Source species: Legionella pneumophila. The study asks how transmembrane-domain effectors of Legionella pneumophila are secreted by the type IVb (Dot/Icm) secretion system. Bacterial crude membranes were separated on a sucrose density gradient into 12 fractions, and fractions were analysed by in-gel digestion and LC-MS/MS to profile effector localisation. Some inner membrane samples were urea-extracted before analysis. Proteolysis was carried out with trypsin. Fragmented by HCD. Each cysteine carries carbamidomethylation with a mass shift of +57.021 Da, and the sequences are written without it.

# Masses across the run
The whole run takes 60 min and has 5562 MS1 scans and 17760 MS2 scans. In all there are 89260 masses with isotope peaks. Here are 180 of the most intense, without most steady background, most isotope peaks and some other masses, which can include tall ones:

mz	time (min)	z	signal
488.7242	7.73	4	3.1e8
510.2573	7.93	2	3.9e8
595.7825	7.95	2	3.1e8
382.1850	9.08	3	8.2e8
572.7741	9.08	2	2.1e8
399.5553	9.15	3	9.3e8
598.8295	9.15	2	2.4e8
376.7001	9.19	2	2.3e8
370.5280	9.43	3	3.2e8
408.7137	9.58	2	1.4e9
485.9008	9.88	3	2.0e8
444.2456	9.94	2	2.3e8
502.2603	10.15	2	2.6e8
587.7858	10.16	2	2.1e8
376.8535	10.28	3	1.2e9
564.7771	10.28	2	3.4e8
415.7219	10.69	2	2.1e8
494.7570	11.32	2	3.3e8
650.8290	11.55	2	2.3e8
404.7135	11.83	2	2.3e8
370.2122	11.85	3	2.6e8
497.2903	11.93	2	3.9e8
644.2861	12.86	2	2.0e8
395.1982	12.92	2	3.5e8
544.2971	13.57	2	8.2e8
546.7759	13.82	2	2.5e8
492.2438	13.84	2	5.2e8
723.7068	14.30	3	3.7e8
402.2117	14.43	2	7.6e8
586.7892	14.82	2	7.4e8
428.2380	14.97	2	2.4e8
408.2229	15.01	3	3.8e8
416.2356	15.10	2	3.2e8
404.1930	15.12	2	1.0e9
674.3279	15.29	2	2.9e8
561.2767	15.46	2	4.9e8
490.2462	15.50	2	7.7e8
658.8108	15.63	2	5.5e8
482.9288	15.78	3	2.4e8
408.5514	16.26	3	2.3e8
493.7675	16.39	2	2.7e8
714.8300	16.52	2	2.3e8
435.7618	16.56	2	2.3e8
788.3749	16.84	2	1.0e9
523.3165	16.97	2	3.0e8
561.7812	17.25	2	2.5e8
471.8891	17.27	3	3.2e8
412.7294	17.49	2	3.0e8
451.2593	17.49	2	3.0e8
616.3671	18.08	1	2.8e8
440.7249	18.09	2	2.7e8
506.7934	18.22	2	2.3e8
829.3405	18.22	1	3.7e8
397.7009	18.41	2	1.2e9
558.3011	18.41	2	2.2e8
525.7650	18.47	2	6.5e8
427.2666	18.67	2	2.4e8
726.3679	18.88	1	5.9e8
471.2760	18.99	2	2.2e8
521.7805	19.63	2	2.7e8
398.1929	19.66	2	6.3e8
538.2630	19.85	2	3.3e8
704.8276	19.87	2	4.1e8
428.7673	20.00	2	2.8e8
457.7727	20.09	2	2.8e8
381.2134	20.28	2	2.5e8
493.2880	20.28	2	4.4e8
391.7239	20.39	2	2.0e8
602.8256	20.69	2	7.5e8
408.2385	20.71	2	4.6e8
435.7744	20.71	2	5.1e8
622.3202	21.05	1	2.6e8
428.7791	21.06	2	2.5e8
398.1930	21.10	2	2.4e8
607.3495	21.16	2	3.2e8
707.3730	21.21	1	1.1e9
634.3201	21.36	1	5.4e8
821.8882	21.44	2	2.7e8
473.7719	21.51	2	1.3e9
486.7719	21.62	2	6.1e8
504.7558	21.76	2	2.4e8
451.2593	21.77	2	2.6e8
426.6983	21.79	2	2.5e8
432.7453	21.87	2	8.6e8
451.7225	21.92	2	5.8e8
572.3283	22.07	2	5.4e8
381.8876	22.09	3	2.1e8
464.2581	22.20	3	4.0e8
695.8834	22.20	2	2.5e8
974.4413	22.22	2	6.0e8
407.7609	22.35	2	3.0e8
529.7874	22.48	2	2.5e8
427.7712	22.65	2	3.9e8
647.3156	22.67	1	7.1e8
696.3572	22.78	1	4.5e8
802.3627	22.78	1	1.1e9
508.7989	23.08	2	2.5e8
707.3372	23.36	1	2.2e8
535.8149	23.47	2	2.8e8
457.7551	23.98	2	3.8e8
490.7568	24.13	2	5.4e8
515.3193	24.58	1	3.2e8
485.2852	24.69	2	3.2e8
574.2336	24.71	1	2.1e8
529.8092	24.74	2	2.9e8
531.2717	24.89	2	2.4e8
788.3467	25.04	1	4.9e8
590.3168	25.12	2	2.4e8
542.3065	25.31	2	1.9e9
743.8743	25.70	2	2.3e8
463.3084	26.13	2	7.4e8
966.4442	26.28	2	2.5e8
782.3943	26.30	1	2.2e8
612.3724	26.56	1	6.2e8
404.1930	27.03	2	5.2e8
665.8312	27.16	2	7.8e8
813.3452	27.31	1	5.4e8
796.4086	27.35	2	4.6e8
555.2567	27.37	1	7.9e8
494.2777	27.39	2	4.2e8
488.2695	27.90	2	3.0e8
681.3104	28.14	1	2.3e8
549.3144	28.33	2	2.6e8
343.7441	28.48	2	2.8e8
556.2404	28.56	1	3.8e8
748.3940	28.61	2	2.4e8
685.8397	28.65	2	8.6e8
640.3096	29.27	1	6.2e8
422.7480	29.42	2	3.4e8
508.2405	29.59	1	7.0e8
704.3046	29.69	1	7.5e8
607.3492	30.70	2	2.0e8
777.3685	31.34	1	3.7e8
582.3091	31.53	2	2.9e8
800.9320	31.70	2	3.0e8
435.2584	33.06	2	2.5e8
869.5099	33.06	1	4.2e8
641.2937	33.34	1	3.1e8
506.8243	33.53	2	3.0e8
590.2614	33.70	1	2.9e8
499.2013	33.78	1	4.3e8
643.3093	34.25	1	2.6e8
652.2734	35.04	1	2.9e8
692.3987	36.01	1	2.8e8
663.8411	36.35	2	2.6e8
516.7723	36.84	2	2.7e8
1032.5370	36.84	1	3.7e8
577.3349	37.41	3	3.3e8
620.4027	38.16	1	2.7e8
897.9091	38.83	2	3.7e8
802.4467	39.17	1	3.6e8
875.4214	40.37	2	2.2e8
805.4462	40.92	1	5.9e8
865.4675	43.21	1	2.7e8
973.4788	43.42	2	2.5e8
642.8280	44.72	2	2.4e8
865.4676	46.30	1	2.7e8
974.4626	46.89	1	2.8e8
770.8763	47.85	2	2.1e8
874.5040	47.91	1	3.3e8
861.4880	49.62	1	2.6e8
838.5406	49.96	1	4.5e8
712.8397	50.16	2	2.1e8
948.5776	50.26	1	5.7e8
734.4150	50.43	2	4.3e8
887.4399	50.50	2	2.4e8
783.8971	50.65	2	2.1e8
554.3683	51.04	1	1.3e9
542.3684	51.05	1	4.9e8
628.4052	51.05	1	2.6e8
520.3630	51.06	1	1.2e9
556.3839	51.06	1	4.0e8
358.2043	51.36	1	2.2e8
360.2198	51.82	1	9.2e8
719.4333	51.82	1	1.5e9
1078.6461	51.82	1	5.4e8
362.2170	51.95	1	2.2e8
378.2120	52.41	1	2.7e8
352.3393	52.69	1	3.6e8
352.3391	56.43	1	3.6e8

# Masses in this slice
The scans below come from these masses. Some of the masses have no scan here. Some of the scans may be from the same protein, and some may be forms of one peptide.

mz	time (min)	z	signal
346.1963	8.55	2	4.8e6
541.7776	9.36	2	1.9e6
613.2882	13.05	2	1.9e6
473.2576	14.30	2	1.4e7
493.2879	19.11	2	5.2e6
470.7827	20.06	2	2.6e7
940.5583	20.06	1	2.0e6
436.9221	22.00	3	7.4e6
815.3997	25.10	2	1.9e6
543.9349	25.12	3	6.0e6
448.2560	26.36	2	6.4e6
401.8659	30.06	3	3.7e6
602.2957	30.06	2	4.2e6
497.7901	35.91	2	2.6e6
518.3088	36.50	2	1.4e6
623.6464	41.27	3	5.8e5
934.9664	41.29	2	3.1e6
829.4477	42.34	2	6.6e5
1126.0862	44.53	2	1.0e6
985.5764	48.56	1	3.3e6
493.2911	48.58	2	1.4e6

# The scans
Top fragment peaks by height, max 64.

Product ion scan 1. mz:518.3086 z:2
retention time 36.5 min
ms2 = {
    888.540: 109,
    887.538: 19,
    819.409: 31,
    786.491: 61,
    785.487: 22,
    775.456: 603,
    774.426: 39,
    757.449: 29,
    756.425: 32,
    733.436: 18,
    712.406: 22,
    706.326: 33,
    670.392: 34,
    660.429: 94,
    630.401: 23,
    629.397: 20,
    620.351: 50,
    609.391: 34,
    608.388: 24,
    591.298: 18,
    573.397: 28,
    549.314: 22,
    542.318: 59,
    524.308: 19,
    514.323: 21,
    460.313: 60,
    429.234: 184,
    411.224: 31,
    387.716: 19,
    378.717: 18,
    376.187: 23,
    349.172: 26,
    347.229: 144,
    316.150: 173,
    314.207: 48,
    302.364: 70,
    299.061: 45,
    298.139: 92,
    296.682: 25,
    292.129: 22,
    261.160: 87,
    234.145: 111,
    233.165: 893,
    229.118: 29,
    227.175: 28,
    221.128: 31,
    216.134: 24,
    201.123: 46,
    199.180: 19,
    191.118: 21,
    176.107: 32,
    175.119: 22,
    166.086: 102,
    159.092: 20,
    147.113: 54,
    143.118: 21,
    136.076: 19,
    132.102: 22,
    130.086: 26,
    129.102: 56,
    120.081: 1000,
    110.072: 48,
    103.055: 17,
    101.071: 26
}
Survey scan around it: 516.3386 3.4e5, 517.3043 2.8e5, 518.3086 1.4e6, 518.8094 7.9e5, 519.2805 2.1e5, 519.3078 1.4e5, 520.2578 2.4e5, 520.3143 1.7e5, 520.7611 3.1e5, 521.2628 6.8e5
Putative peptide: FIDSLLLSK
Probability correct: 99%
Protein: Dot/Icm T4SS effector MavB (mavB, A0A2S6F6F7)
Fragment ions: 120.081 is imm. F, 129.102 is y1-H2O+, 130.086 is y1-NH3+, 147.113 is y1+, 199.180 is internal-LL-CO, 201.123 is internal-SL, 216.134 is y2-H2O+, 227.175 is internal-LL, 229.118 is internal-ID, 233.165 is a2+, 234.145 is y2+, 261.160 is b2+, 298.139 is internal-IDS-H2O, 314.207 is internal-SLL, 316.150 is internal-IDS, 347.229 is y3+, 376.187 is b3+, 429.234 is internal-IDSL, 460.313 is y4+, 573.397 is y5+, 660.429 is y6+, 757.449 is y7-H2O+, 775.456 is y7+, 888.540 is y8+

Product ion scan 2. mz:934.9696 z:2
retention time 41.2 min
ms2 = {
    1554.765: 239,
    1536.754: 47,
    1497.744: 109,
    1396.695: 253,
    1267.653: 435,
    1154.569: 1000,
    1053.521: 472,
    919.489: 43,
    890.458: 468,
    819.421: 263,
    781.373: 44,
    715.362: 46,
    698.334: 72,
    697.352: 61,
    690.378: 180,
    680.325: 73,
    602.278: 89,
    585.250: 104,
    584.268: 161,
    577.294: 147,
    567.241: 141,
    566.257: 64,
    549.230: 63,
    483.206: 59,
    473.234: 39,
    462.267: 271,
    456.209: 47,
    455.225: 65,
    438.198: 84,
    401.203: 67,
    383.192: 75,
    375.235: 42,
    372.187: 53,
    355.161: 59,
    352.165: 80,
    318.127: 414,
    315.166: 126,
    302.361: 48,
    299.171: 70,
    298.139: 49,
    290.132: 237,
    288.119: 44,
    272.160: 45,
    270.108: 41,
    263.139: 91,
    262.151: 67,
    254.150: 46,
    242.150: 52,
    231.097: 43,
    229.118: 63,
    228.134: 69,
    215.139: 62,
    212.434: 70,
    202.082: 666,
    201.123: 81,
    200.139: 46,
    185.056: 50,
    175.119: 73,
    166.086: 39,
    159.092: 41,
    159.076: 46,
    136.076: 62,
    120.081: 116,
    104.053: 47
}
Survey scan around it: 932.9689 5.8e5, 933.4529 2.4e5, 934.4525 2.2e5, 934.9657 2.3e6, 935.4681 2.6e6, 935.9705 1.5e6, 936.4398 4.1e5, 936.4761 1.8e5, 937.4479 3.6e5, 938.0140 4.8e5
Putative peptide: SNLGTEITYAELDSLSR
Probability correct: 99%
Protein: Long-chain-fatty-acid--CoA ligase (JBK99_01930, A0AAN5Q1R4)
Fragment ions: 136.076 is imm. Y, 159.076 is internal-GT, 175.119 is y1+, 185.056 is b2-NH3+, 200.139 is internal-NL-CO, 201.123 is internal-SL, 202.082 is b2+, 215.139 is internal-IT, 228.134 is internal-NL, 229.118 is internal-LD, 231.097 is internal-TE, 254.150 is internal-LGT-H2O, 262.151 is y2+, 270.108 is internal-GTE-H2O, 272.160 is internal-LGT, 288.119 is internal-GTE, 298.139 is b3-NH3+, 315.166 is b3+, 355.161 is b4-NH3+, 372.187 is b4+, 375.235 is y3+, 401.203 is internal-LGTE, 455.225 is b5-H2O+, 456.209 is b5-NH3+, 462.267 is y4+, 473.234 is b5+, 577.294 is y5+, 584.268 is b6-H2O+, 585.250 is b6-NH3+, 602.278 is b6+, 690.378 is y6+, 697.352 is b7-H2O+, 698.334 is b7-NH3+, 715.362 is b7+, 819.421 is y7+, 890.458 is y8+, 1053.521 is y9+, 1154.569 is y10+, 1267.653 is y11+, 1396.695 is y12+, 1497.744 is y13+, 1536.754 is y14-H2O+, 1554.765 is y14+

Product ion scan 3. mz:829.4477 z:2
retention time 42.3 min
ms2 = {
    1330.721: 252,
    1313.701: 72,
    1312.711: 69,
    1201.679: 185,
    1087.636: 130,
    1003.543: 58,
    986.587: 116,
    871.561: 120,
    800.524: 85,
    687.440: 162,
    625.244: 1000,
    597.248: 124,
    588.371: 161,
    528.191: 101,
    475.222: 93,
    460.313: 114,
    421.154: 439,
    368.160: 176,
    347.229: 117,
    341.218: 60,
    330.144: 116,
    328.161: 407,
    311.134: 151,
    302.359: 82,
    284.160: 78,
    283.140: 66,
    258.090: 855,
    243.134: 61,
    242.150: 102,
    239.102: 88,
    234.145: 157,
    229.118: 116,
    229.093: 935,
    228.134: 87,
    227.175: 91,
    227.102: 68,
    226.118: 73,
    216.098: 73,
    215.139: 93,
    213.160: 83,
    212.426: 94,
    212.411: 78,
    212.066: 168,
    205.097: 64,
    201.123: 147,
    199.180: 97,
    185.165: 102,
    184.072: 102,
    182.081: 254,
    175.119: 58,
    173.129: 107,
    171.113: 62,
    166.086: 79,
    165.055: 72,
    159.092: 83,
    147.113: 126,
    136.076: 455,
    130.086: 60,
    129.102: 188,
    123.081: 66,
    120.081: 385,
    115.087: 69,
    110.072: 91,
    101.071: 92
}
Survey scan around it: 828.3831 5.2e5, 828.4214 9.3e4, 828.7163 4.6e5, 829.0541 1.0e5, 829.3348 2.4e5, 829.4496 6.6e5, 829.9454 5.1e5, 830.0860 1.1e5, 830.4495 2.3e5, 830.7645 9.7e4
Putative peptide: NNVENTDAIVQLLSK
Probability correct: 90%
Protein: Dot/Icm T4SS effector MavB (mavB, A0A2S6F6F7)
Fragment ions: 101.071 is imm. Q, 129.102 is y1-H2O+, 130.086 is y1-NH3+, 147.113 is y1+, 212.066 is b2-NH3+, 229.093 is b2+, 234.145 is y2+, 311.134 is b3-NH3+, 328.161 is b3+, 341.218 is internal-IVQ, 347.229 is y3+, 460.313 is y4+, 588.371 is y5+, 687.440 is y6+, 800.524 is y7+, 871.561 is y8+, 986.587 is y9+, 1087.636 is y10+, 1201.679 is y11+, 1312.711 is y12-H2O+, 1313.701 is y12-NH3+, 1330.721 is y12+

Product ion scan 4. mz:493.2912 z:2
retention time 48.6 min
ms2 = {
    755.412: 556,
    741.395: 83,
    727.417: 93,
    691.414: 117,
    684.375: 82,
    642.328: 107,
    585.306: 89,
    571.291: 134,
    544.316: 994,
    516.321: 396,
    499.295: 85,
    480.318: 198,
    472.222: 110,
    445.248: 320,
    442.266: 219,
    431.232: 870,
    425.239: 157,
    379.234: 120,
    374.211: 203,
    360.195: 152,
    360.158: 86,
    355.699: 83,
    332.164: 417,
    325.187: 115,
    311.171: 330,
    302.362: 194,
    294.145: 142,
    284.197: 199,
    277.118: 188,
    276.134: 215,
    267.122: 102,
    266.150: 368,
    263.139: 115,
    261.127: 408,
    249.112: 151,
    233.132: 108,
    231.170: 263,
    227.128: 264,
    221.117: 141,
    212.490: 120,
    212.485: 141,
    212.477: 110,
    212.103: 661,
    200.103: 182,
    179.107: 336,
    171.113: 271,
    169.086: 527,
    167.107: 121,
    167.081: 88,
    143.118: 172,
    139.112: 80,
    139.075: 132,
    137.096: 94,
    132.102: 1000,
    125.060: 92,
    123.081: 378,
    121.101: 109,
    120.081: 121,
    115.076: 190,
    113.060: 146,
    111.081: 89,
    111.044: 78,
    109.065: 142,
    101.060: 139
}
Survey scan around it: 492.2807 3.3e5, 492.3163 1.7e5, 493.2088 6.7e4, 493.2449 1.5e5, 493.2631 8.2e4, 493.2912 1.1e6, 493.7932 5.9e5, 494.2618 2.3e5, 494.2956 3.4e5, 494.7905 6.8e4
Putative peptide: VAIM[Oxidation]LPNVL
Probability correct: 99%
Protein: Long-chain-fatty-acid--CoA ligase (JBK99_01930, A0AAN5Q1R4)
Fragment ions: 132.102 is y1+, 143.118 is a2+, 171.113 is b2+, 231.170 is y2+, 284.197 is b3+, 311.171 is internal-PNV, 325.187 is internal-LPN, 332.164 is internal-AIM[Oxidation], 374.211 is internal-IM[Oxidation]L, 425.239 is y4-NH3+, 431.232 is b4+, 442.266 is y4+, 445.248 is internal-AIM[Oxidation]L, 472.222 is internal-M[Oxidation]LPN, 480.318 is b5-CH4SO+, 516.321 is a5+, 544.316 is b5+, 691.414 is b7-CH4SO+, 727.417 is a7+, 755.412 is b7+

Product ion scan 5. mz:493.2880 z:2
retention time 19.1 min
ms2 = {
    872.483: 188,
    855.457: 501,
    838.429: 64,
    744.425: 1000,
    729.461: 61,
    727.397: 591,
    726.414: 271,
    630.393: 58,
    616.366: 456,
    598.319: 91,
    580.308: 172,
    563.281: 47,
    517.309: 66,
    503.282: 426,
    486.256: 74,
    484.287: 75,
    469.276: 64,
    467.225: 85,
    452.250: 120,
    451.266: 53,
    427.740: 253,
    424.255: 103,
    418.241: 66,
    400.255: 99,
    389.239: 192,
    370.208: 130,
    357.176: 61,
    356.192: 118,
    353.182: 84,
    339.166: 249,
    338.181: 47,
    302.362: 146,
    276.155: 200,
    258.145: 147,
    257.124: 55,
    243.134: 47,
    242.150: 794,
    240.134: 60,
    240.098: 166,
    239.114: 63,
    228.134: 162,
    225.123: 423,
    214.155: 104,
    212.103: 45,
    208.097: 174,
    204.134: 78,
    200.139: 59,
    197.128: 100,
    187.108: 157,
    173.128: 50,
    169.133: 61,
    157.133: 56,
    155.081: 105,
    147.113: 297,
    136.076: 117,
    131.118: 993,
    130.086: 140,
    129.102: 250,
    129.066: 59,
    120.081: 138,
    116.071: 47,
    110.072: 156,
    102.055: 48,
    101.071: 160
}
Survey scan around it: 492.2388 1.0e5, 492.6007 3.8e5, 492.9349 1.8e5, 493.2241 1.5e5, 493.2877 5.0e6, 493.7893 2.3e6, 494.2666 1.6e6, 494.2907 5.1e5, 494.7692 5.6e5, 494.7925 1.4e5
Putative peptide: LQQLNLEK
Probability correct: 99%
Protein: Long-chain-fatty-acid--CoA ligase (JBK99_01930, A0AAN5Q1R4)
Fragment ions: 101.071 is imm. Q, 102.055 is imm. E, 129.102 is y1-H2O+, 130.086 is y1-NH3+, 147.113 is y1+, 200.139 is internal-LN-CO, 214.155 is a2+, 225.123 is b2-NH3+, 228.134 is internal-LN, 242.150 is b2+, 243.134 is internal-LE, 257.124 is internal-QQ, 258.145 is y2-H2O+, 276.155 is y2+, 339.166 is internal-NLE-H2O, 353.182 is b3-NH3+, 356.192 is internal-QLN, 357.176 is internal-NLE, 370.208 is b3+, 389.239 is y3+, 427.740 is y7-H2O++, 469.276 is internal-QLNL, 486.256 is y4-NH3+, 503.282 is y4+, 580.308 is b5-NH3+, 616.366 is y5+, 726.414 is y6-H2O+, 727.397 is y6-NH3+, 744.425 is y6+, 855.457 is y7-NH3+, 872.483 is y7+

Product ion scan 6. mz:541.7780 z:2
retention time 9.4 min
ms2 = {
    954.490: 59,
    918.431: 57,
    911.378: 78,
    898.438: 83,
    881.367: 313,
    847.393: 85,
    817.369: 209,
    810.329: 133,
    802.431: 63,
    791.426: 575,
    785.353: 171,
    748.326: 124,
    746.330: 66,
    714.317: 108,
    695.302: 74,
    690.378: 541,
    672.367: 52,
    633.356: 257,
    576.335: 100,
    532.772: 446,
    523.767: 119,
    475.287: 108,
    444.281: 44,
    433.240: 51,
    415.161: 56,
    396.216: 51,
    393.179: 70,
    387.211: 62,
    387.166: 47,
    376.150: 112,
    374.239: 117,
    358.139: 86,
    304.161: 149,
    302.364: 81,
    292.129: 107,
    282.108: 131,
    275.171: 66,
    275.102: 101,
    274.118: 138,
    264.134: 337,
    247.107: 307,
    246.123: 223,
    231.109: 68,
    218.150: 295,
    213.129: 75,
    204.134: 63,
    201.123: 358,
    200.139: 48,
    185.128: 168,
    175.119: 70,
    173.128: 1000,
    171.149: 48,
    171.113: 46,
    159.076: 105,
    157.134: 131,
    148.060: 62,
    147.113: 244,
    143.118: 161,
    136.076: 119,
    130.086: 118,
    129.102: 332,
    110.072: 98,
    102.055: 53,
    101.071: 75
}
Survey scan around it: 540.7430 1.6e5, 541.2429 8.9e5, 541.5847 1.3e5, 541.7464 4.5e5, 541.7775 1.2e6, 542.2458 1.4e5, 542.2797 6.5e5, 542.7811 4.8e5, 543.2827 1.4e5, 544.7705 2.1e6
Putative peptide: QYTGGTTGVAK
Probability correct: 99%
Protein: Long-chain-fatty-acid--CoA ligase (JBK99_01930, A0AAN5Q1R4)
Fragment ions: 101.071 is a1+, 129.102 is y1-H2O+, 130.086 is y1-NH3+, 136.076 is imm. Y, 143.118 is internal-VA-CO, 147.113 is y1+, 159.076 is internal-TG, 171.113 is internal-VA, 200.139 is y2-H2O+, 201.123 is y2-NH3+, 218.150 is y2+, 264.134 is a2+, 274.118 is b2-H2O+, 275.102 is b2-NH3+, 292.129 is b2+, 374.239 is y4+, 376.150 is b3-NH3+, 387.211 is y9-H2O++, 393.179 is b3+, 396.216 is y9++, 475.287 is y5+, 532.772 is precursor-H2O++, 576.335 is y6+, 633.356 is y7+, 672.367 is y8-H2O+, 690.378 is y8+, 748.326 is b8-H2O+, 791.426 is y9+, 847.393 is b9-H2O+, 918.431 is b10-H2O+, 954.490 is y10+

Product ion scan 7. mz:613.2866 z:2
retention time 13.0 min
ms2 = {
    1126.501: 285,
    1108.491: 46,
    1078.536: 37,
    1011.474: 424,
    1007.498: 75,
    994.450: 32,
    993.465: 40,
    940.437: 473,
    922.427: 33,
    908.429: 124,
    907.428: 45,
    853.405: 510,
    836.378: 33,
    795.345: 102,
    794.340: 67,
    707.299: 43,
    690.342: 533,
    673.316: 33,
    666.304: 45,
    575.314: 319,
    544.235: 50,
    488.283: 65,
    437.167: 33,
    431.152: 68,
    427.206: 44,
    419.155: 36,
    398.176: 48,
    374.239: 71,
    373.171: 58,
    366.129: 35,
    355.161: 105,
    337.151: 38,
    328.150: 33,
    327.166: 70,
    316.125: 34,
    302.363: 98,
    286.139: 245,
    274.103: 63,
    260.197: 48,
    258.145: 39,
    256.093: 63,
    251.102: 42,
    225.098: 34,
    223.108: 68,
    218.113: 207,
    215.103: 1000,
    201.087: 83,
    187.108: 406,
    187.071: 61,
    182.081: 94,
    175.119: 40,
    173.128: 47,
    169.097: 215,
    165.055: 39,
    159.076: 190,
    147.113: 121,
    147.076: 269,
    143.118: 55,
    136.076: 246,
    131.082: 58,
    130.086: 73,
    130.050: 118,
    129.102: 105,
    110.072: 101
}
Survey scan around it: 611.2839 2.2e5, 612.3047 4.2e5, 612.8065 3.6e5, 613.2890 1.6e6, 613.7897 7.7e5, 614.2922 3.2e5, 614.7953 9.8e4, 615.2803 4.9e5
Putative peptide: VDASYDSNNIK
Probability correct: 99%
Protein: DNA gyrase subunit B (gyrB, A0A378K0N5)
Fragment ions: 129.102 is y1-H2O+, 130.086 is y1-NH3+, 131.082 is internal-AS-CO, 136.076 is imm. Y, 147.113 is y1+, 159.076 is internal-AS, 187.071 is internal-DA, 187.108 is a2+, 215.103 is b2+, 223.108 is internal-SY-CO, 251.102 is internal-SY, 256.093 is internal-DAS-H2O, 258.145 is a3+, 260.197 is y2+, 274.103 is internal-DAS, 286.139 is b3+, 316.125 is internal-SNN, 355.161 is b4-H2O+, 366.129 is internal-SYD, 373.171 is b4+, 374.239 is y3+, 427.206 is y7++, 431.152 is internal-DSNN, 437.167 is internal-DASY, 488.283 is y4+, 575.314 is y5+, 673.316 is y6-NH3+, 690.342 is y6+, 836.378 is y7-NH3+, 853.405 is y7+, 922.427 is y8-H2O+, 940.437 is y8+, 993.465 is y9-H2O+, 994.450 is y9-NH3+, 1011.474 is y9+, 1108.491 is y10-H2O+, 1126.501 is y10+

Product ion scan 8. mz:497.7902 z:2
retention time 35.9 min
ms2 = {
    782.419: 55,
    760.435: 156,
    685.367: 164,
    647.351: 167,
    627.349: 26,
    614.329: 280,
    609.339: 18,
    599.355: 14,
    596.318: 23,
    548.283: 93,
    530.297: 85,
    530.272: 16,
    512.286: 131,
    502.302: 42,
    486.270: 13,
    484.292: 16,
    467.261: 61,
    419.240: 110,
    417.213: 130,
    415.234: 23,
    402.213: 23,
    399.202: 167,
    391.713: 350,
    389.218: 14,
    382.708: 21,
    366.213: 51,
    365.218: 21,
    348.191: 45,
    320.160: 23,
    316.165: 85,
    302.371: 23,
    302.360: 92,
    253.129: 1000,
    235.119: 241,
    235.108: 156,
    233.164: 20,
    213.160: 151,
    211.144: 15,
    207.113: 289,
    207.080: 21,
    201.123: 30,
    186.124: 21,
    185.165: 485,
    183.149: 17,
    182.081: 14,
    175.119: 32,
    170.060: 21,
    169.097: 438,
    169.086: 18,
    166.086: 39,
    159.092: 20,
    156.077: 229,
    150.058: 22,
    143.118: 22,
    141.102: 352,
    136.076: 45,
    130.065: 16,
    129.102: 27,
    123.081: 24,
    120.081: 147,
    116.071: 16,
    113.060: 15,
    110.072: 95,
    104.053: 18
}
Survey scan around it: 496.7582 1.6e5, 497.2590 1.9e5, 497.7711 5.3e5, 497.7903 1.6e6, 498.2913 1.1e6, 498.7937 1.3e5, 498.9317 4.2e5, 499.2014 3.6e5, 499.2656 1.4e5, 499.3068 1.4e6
Putative peptide: LVPAFTIPH
Probability correct: 99%
Protein: Long-chain-fatty-acid--CoA ligase (JBK99_01930, A0AAN5Q1R4)
Fragment ions: 110.072 is imm. H, 120.081 is imm. F, 141.102 is internal-PA-CO, 156.077 is y1+, 169.097 is internal-PA, 183.149 is internal-IP-CO, 185.165 is a2+, 211.144 is internal-IP, 213.160 is b2+, 235.119 is y2-H2O+, 253.129 is y2+, 316.165 is internal-PAF, 320.160 is internal-AFT, 366.213 is y3+, 382.708 is y7-H2O++, 391.713 is y7++, 415.234 is internal-VPAF, 417.213 is internal-PAFT, 467.261 is y4+, 530.297 is internal-PAFTI, 596.318 is y5-H2O+, 614.329 is y5+, 627.349 is internal-PAFTIP, 685.367 is y6+, 782.419 is y7+

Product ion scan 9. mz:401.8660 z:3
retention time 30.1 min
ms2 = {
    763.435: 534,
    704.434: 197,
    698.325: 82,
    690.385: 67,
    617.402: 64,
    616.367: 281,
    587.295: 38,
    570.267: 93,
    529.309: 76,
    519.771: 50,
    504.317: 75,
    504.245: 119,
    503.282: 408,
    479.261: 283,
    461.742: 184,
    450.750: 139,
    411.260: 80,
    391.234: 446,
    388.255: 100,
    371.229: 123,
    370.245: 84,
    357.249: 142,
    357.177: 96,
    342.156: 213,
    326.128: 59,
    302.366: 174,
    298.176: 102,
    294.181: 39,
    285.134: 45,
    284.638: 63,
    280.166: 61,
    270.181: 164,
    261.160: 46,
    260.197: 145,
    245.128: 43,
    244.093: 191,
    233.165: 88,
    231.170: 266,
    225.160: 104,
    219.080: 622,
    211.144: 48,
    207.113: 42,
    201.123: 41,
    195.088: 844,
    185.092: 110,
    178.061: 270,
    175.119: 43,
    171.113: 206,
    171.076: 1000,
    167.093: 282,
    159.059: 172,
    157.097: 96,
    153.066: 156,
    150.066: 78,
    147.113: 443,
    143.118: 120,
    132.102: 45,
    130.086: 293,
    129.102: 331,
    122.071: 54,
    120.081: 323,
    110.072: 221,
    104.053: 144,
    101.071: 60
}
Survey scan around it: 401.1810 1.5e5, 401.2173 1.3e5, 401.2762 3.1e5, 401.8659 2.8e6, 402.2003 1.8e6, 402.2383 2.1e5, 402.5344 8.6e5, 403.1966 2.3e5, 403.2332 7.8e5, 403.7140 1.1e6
Putative peptide: DMGHFIDQIK
Probability correct: 99%
Protein: Long-chain-fatty-acid--CoA ligase (JBK99_01930, A0AAN5Q1R4)
Fragment ions: 101.071 is imm. Q, 104.053 is imm. M, 110.072 is imm. H, 120.081 is imm. F, 129.102 is y1-H2O+, 130.086 is y1-NH3+, 147.113 is y1+, 219.080 is a2+, 260.197 is y2+, 326.128 is internal-MGH, 342.156 is b6-H2O++, 357.177 is internal-IDQ, 370.245 is y3-H2O+, 371.229 is y3-NH3+, 388.255 is y3+, 450.750 is y7++, 479.261 is y8++, 503.282 is y4+, 504.245 is internal-FIDQ, 616.367 is y5+, 763.435 is y6+

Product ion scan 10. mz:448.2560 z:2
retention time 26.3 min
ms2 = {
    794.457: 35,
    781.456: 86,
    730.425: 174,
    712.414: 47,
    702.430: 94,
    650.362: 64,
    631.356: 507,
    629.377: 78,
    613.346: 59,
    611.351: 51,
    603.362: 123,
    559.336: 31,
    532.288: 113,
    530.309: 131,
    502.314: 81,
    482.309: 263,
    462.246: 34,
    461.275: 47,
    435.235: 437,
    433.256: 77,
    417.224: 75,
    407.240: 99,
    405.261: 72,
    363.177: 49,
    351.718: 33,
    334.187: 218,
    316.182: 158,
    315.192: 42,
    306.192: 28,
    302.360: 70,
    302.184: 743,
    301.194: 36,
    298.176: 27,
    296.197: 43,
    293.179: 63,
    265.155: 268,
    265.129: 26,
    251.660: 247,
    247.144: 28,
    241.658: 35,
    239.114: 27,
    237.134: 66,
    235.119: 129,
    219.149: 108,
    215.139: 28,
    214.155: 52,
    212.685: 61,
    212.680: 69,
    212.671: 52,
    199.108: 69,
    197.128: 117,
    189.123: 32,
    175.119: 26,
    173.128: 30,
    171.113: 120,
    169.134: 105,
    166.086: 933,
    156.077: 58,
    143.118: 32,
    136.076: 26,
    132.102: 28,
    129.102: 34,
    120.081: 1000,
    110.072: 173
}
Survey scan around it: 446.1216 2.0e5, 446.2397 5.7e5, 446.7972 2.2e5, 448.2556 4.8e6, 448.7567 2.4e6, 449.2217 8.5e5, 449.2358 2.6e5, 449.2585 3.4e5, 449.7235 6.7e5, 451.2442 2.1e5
Putative peptide: TPVHPVVF
Probability correct: 99%
Protein: DNA gyrase subunit B (gyrB, A0A378K0N5)
Fragment ions: 110.072 is imm. H, 120.081 is imm. F, 166.086 is y1+, 169.134 is internal-PV-CO, 171.113 is a2+, 197.128 is internal-PV, 199.108 is b2+, 235.119 is internal-HP, 237.134 is internal-VH, 247.144 is y2-H2O+, 265.155 is y2+, 296.197 is internal-PVV, 298.176 is b3+, 316.182 is b6++, 334.187 is internal-PVH, 407.240 is a4+, 417.224 is b4-H2O+, 433.256 is internal-VHPV, 435.235 is b4+, 461.275 is y4+, 530.309 is internal-PVHPV, 532.288 is b5+, 603.362 is a6+, 613.346 is b6-H2O+, 629.377 is internal-PVHPVV, 631.356 is b6+, 702.430 is a7+, 712.414 is b7-H2O+, 730.425 is b7+, 794.457 is y7+

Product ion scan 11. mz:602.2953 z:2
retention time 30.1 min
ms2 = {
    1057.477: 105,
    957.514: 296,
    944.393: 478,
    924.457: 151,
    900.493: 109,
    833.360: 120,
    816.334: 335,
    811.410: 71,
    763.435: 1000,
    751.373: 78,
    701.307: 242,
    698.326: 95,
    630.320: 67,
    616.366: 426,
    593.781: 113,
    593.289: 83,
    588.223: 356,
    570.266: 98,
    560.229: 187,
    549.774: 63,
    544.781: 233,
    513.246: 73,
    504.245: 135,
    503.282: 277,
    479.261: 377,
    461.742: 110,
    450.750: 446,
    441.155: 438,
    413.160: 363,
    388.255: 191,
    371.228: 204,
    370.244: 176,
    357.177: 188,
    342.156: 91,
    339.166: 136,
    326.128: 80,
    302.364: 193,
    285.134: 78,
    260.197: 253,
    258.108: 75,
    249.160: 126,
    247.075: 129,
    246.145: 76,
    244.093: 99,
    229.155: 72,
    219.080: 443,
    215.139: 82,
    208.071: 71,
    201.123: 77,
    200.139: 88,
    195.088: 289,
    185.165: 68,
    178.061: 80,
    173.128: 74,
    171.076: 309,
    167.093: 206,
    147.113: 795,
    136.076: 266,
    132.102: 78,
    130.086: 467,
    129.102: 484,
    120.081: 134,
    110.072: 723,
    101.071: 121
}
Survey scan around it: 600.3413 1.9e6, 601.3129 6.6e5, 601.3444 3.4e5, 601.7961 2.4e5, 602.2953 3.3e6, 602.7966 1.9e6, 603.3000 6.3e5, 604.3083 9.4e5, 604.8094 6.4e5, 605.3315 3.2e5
The same neutral mass as scan 9, at another charge and at about the same time. Recurring here: that scan's y1+, y2+, y3+, y4+, y5+, y6+, y7++ and y8++.
Putative peptide: DMGHFIDQIK
Probability correct: 99%
Protein: Long-chain-fatty-acid--CoA ligase (JBK99_01930, A0AAN5Q1R4)
Fragment ions: 101.071 is imm. Q, 110.072 is imm. H, 120.081 is imm. F, 129.102 is y1-H2O+, 130.086 is y1-NH3+, 147.113 is y1+, 167.093 is internal-GH-CO, 195.088 is internal-GH, 219.080 is a2+, 244.093 is internal-DQ, 247.075 is b2+, 260.197 is y2+, 285.134 is internal-HF, 326.128 is internal-MGH, 342.156 is b6-H2O++, 357.177 is internal-IDQ, 370.244 is y3-H2O+, 371.228 is y3-NH3+, 388.255 is y3+, 413.160 is a4+, 441.155 is b4+, 450.750 is y7++, 479.261 is y8++, 503.282 is y4+, 504.245 is internal-FIDQ, 513.246 is internal-HFID, 544.781 is y9++, 560.229 is a5+, 588.223 is b5+, 593.289 is precursor-H2O++, 593.781 is precursor-NH3++, 616.366 is y5+, 701.307 is b6+, 763.435 is y6+, 816.334 is b7+, 900.493 is y7+, 944.393 is b8+, 957.514 is y8+, 1057.477 is b9+

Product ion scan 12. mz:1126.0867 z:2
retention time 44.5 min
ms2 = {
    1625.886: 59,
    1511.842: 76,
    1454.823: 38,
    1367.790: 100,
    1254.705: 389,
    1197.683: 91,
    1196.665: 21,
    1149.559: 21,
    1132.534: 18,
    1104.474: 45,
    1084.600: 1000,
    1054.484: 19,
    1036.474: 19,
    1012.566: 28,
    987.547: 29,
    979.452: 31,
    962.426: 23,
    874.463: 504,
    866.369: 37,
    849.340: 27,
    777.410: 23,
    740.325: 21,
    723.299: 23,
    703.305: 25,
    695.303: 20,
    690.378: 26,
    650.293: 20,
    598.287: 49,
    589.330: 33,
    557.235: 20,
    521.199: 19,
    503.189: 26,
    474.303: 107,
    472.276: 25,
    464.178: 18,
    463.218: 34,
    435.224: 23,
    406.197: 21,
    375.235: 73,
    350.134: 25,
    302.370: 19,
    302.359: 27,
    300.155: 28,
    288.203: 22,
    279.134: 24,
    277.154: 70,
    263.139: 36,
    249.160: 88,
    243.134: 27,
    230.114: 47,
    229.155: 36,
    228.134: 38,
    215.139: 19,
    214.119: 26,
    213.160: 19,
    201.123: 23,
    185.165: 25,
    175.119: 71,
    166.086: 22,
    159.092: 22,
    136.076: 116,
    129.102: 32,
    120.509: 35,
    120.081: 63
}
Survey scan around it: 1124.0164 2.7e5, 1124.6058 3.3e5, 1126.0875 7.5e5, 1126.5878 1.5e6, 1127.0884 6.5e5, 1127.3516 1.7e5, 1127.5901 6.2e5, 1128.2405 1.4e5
Putative peptide: YLEGYNGSIGLPLPSTDVSIR
Probability correct: 99%
Protein: Long-chain-fatty-acid--CoA ligase (JBK99_01930, A0AAN5Q1R4)
Fragment ions: 136.076 is imm. Y, 175.119 is y1+, 201.123 is internal-SI, 215.139 is internal-LE-CO, 243.134 is internal-LE, 249.160 is a2+, 277.154 is b2+, 288.203 is y2+, 300.155 is internal-LEG, 350.134 is internal-EGY, 375.235 is y3+, 406.197 is b3+, 435.224 is a4+, 463.218 is b4+, 464.178 is internal-EGYN, 474.303 is y4+, 589.330 is y5+, 690.378 is y6+, 723.299 is b6-NH3+, 740.325 is b6+, 777.410 is y7+, 866.369 is b8-H2O+, 874.463 is y8+, 979.452 is b9-H2O+, 987.547 is y9+, 1036.474 is b10-H2O+, 1054.484 is b10+, 1084.600 is y10+, 1149.559 is b11-H2O+, 1197.683 is y11+, 1254.705 is y12+, 1367.790 is y13+, 1454.823 is y14+, 1511.842 is y15+, 1625.886 is y16+

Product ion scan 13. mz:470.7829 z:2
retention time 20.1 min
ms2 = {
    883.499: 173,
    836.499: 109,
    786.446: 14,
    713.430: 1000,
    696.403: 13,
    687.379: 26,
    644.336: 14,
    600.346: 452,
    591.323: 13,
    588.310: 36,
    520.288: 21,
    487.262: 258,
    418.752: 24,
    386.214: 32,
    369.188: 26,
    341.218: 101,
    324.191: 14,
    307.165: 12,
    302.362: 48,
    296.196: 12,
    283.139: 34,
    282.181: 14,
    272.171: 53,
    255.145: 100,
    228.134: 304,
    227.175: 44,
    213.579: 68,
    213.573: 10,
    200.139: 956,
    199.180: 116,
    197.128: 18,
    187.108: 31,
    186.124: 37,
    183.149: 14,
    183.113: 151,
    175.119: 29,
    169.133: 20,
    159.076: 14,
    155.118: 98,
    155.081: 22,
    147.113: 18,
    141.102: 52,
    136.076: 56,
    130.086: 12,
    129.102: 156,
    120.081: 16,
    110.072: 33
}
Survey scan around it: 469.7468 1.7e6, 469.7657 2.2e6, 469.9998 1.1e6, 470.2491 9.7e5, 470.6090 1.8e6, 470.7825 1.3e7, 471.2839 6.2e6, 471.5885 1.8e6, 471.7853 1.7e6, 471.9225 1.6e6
Putative peptide: NILITNPR
Probability correct: 99%
Protein: Long-chain-fatty-acid--CoA ligase (JBK99_01930, A0AAN5Q1R4)
Fragment ions: 175.119 is y1+, 199.180 is internal-IL-CO, 200.139 is a2+, 227.175 is internal-IL, 228.134 is b2+, 255.145 is y2-NH3+, 272.171 is y2+, 324.191 is b3-NH3+, 341.218 is b3+, 369.188 is y3-NH3+, 386.214 is y3+, 487.262 is y4+, 600.346 is y5+, 696.403 is y6-NH3+, 713.430 is y6+

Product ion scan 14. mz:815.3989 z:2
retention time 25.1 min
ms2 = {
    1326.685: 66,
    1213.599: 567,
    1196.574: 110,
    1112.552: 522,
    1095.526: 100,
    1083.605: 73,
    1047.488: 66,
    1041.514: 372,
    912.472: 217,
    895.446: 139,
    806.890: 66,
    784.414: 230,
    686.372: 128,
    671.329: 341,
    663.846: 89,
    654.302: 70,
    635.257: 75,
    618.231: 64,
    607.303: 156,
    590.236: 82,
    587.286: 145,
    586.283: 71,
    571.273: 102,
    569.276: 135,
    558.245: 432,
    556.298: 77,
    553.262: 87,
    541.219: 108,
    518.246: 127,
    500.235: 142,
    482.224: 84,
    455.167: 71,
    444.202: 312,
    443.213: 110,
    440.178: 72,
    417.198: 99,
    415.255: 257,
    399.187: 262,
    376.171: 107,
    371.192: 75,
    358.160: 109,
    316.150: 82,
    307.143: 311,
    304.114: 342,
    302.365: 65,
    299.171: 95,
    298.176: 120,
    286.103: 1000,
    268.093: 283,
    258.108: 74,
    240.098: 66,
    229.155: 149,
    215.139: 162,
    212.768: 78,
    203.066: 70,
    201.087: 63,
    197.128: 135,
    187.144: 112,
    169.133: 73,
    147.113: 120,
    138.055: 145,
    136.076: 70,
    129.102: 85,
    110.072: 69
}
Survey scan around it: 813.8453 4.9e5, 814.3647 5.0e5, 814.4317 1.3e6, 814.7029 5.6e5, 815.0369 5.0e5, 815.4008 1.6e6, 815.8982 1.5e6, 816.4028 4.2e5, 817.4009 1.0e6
Putative peptide: DSTLTAEQIINHCK
Probability correct: 99%
Protein: Long-chain-fatty-acid--CoA ligase (JBK99_01930, A0AAN5Q1R4)
Fragment ions: 110.072 is imm. H, 129.102 is y1-H2O+, 147.113 is y1+, 187.144 is internal-TL-CO, 197.128 is internal-TL-H2O, 201.087 is internal-AE, 203.066 is b2+, 215.139 is internal-TL, 240.098 is internal-EQ-H2O, 258.108 is internal-EQ, 286.103 is b3-H2O+, 304.114 is b3+, 307.143 is y2+, 371.192 is internal-EQI, 399.187 is b4-H2O+, 417.198 is b4+, 444.202 is y3+, 500.235 is b5-H2O+, 518.246 is b5+, 541.219 is y4-NH3+, 558.245 is y4+, 571.273 is b6-H2O+, 607.303 is y10++, 654.302 is y5-NH3+, 663.846 is y11++, 671.329 is y5+, 784.414 is y6+, 806.890 is precursor-NH3++, 895.446 is y7-NH3+, 912.472 is y7+, 1041.514 is y8+, 1095.526 is y9-NH3+, 1112.552 is y9+, 1196.574 is y10-NH3+, 1213.599 is y10+, 1326.685 is y11+

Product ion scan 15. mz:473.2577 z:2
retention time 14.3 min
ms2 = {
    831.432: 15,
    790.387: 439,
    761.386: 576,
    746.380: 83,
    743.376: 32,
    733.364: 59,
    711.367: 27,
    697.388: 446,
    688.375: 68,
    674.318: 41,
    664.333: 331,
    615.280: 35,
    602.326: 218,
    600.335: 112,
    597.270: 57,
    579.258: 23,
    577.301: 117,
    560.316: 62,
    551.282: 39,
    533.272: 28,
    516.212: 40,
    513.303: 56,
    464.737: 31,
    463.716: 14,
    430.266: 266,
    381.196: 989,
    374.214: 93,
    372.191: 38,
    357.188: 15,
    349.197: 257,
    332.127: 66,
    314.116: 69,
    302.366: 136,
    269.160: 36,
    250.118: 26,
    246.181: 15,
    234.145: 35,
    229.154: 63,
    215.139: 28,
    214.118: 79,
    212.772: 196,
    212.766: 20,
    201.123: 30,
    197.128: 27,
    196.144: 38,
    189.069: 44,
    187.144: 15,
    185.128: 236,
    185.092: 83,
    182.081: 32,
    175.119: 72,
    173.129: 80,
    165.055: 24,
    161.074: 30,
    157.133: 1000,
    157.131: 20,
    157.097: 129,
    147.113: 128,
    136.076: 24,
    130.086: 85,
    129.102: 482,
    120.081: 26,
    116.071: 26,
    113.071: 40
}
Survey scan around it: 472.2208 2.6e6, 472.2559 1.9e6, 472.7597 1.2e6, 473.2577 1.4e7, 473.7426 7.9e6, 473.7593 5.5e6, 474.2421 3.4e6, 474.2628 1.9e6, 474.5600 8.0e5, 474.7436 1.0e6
Putative peptide: ALPSM[Oxidation]PSVK
Probability correct: 95%
Protein: Long-chain-fatty-acid--CoA ligase (JBK99_01930, A0AAN5Q1R4)
Fragment ions: 129.102 is y1-H2O+, 130.086 is y1-NH3+, 147.113 is y1+, 157.133 is a2+, 185.092 is internal-PS, 185.128 is b2+, 229.154 is y2-NH3+, 246.181 is y2+, 314.116 is internal-PSM[Oxidation]-H2O, 332.127 is internal-PSM[Oxidation], 349.197 is y7-CH4SO++, 372.191 is y7-H2O++, 381.196 is y7++, 430.266 is y4+, 513.303 is y5-CH4SO+, 516.212 is internal-PSM[Oxidation]PS, 577.301 is y5+, 600.335 is y6-CH4SO+, 615.280 is internal-PSM[Oxidation]PSV, 664.333 is y6+, 697.388 is y7-CH4SO+, 743.376 is y7-H2O+, 761.386 is y7+
Probably co-isolated: GVGMEVAQR (2+, m/z 473.74): 157.097 is b2+, 175.119 is y1+, 214.118 is b3+, 374.214 is y3+, 602.326 is y5+, 733.364 is y6+, 790.387 is y7+

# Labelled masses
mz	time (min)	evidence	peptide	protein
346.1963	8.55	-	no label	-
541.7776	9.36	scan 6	QYTGGTTGVAK	Long-chain-fatty-acid--CoA ligase (A0AAN5Q1R4)
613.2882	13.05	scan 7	VDASYDSNNIK	gyrB
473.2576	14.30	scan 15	ALPSM[Oxidation]PSVK	Long-chain-fatty-acid--CoA ligase (A0AAN5Q1R4)
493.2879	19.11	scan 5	LQQLNLEK	Long-chain-fatty-acid--CoA ligase (A0AAN5Q1R4)
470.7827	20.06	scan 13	NILITNPR	Long-chain-fatty-acid--CoA ligase (A0AAN5Q1R4)
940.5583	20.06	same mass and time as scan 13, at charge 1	NILITNPR	Long-chain-fatty-acid--CoA ligase (A0AAN5Q1R4)
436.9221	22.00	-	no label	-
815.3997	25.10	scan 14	DSTLTAEQIINHCK	Long-chain-fatty-acid--CoA ligase (A0AAN5Q1R4)
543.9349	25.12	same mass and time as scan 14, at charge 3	DSTLTAEQIINHCK	Long-chain-fatty-acid--CoA ligase (A0AAN5Q1R4)
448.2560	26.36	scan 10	TPVHPVVF	gyrB
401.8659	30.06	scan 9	DMGHFIDQIK	Long-chain-fatty-acid--CoA ligase (A0AAN5Q1R4)
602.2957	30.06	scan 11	DMGHFIDQIK	Long-chain-fatty-acid--CoA ligase (A0AAN5Q1R4)
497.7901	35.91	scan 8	LVPAFTIPH	Long-chain-fatty-acid--CoA ligase (A0AAN5Q1R4)
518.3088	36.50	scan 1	FIDSLLLSK	mavB
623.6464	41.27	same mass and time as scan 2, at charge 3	SNLGTEITYAELDSLSR	Long-chain-fatty-acid--CoA ligase (A0AAN5Q1R4)
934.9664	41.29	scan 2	SNLGTEITYAELDSLSR	Long-chain-fatty-acid--CoA ligase (A0AAN5Q1R4)
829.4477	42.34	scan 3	NNVENTDAIVQLLSK	mavB
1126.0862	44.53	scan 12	YLEGYNGSIGLPLPSTDVSIR	Long-chain-fatty-acid--CoA ligase (A0AAN5Q1R4)
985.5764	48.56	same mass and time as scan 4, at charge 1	VAIM[Oxidation]LPNVL	Long-chain-fatty-acid--CoA ligase (A0AAN5Q1R4)
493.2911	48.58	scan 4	VAIM[Oxidation]LPNVL	Long-chain-fatty-acid--CoA ligase (A0AAN5Q1R4)

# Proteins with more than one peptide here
- Scans 1 and 3: 2 peptides of Dot/Icm T4SS effector MavB (mavB, A0A2S6F6F7). These scans cover residues 115-138 of its 398 residues.
- Scans 2, 4, 5, 6, 8, 9, 11, 12, 13, 14 and 15: 10 peptides of Long-chain-fatty-acid--CoA ligase (JBK99_01930, A0AAN5Q1R4). These scans cover residues 43-59, 65-72, 76-84, 137-145, 174-182, 212-222, 279-296, 372-392 and 506-519 of its 569 residues.
- Scans 7 and 10: 2 peptides of DNA gyrase subunit B (gyrB, A0A378K0N5). These scans cover residues 3-13 and 235-242 of its 805 residues.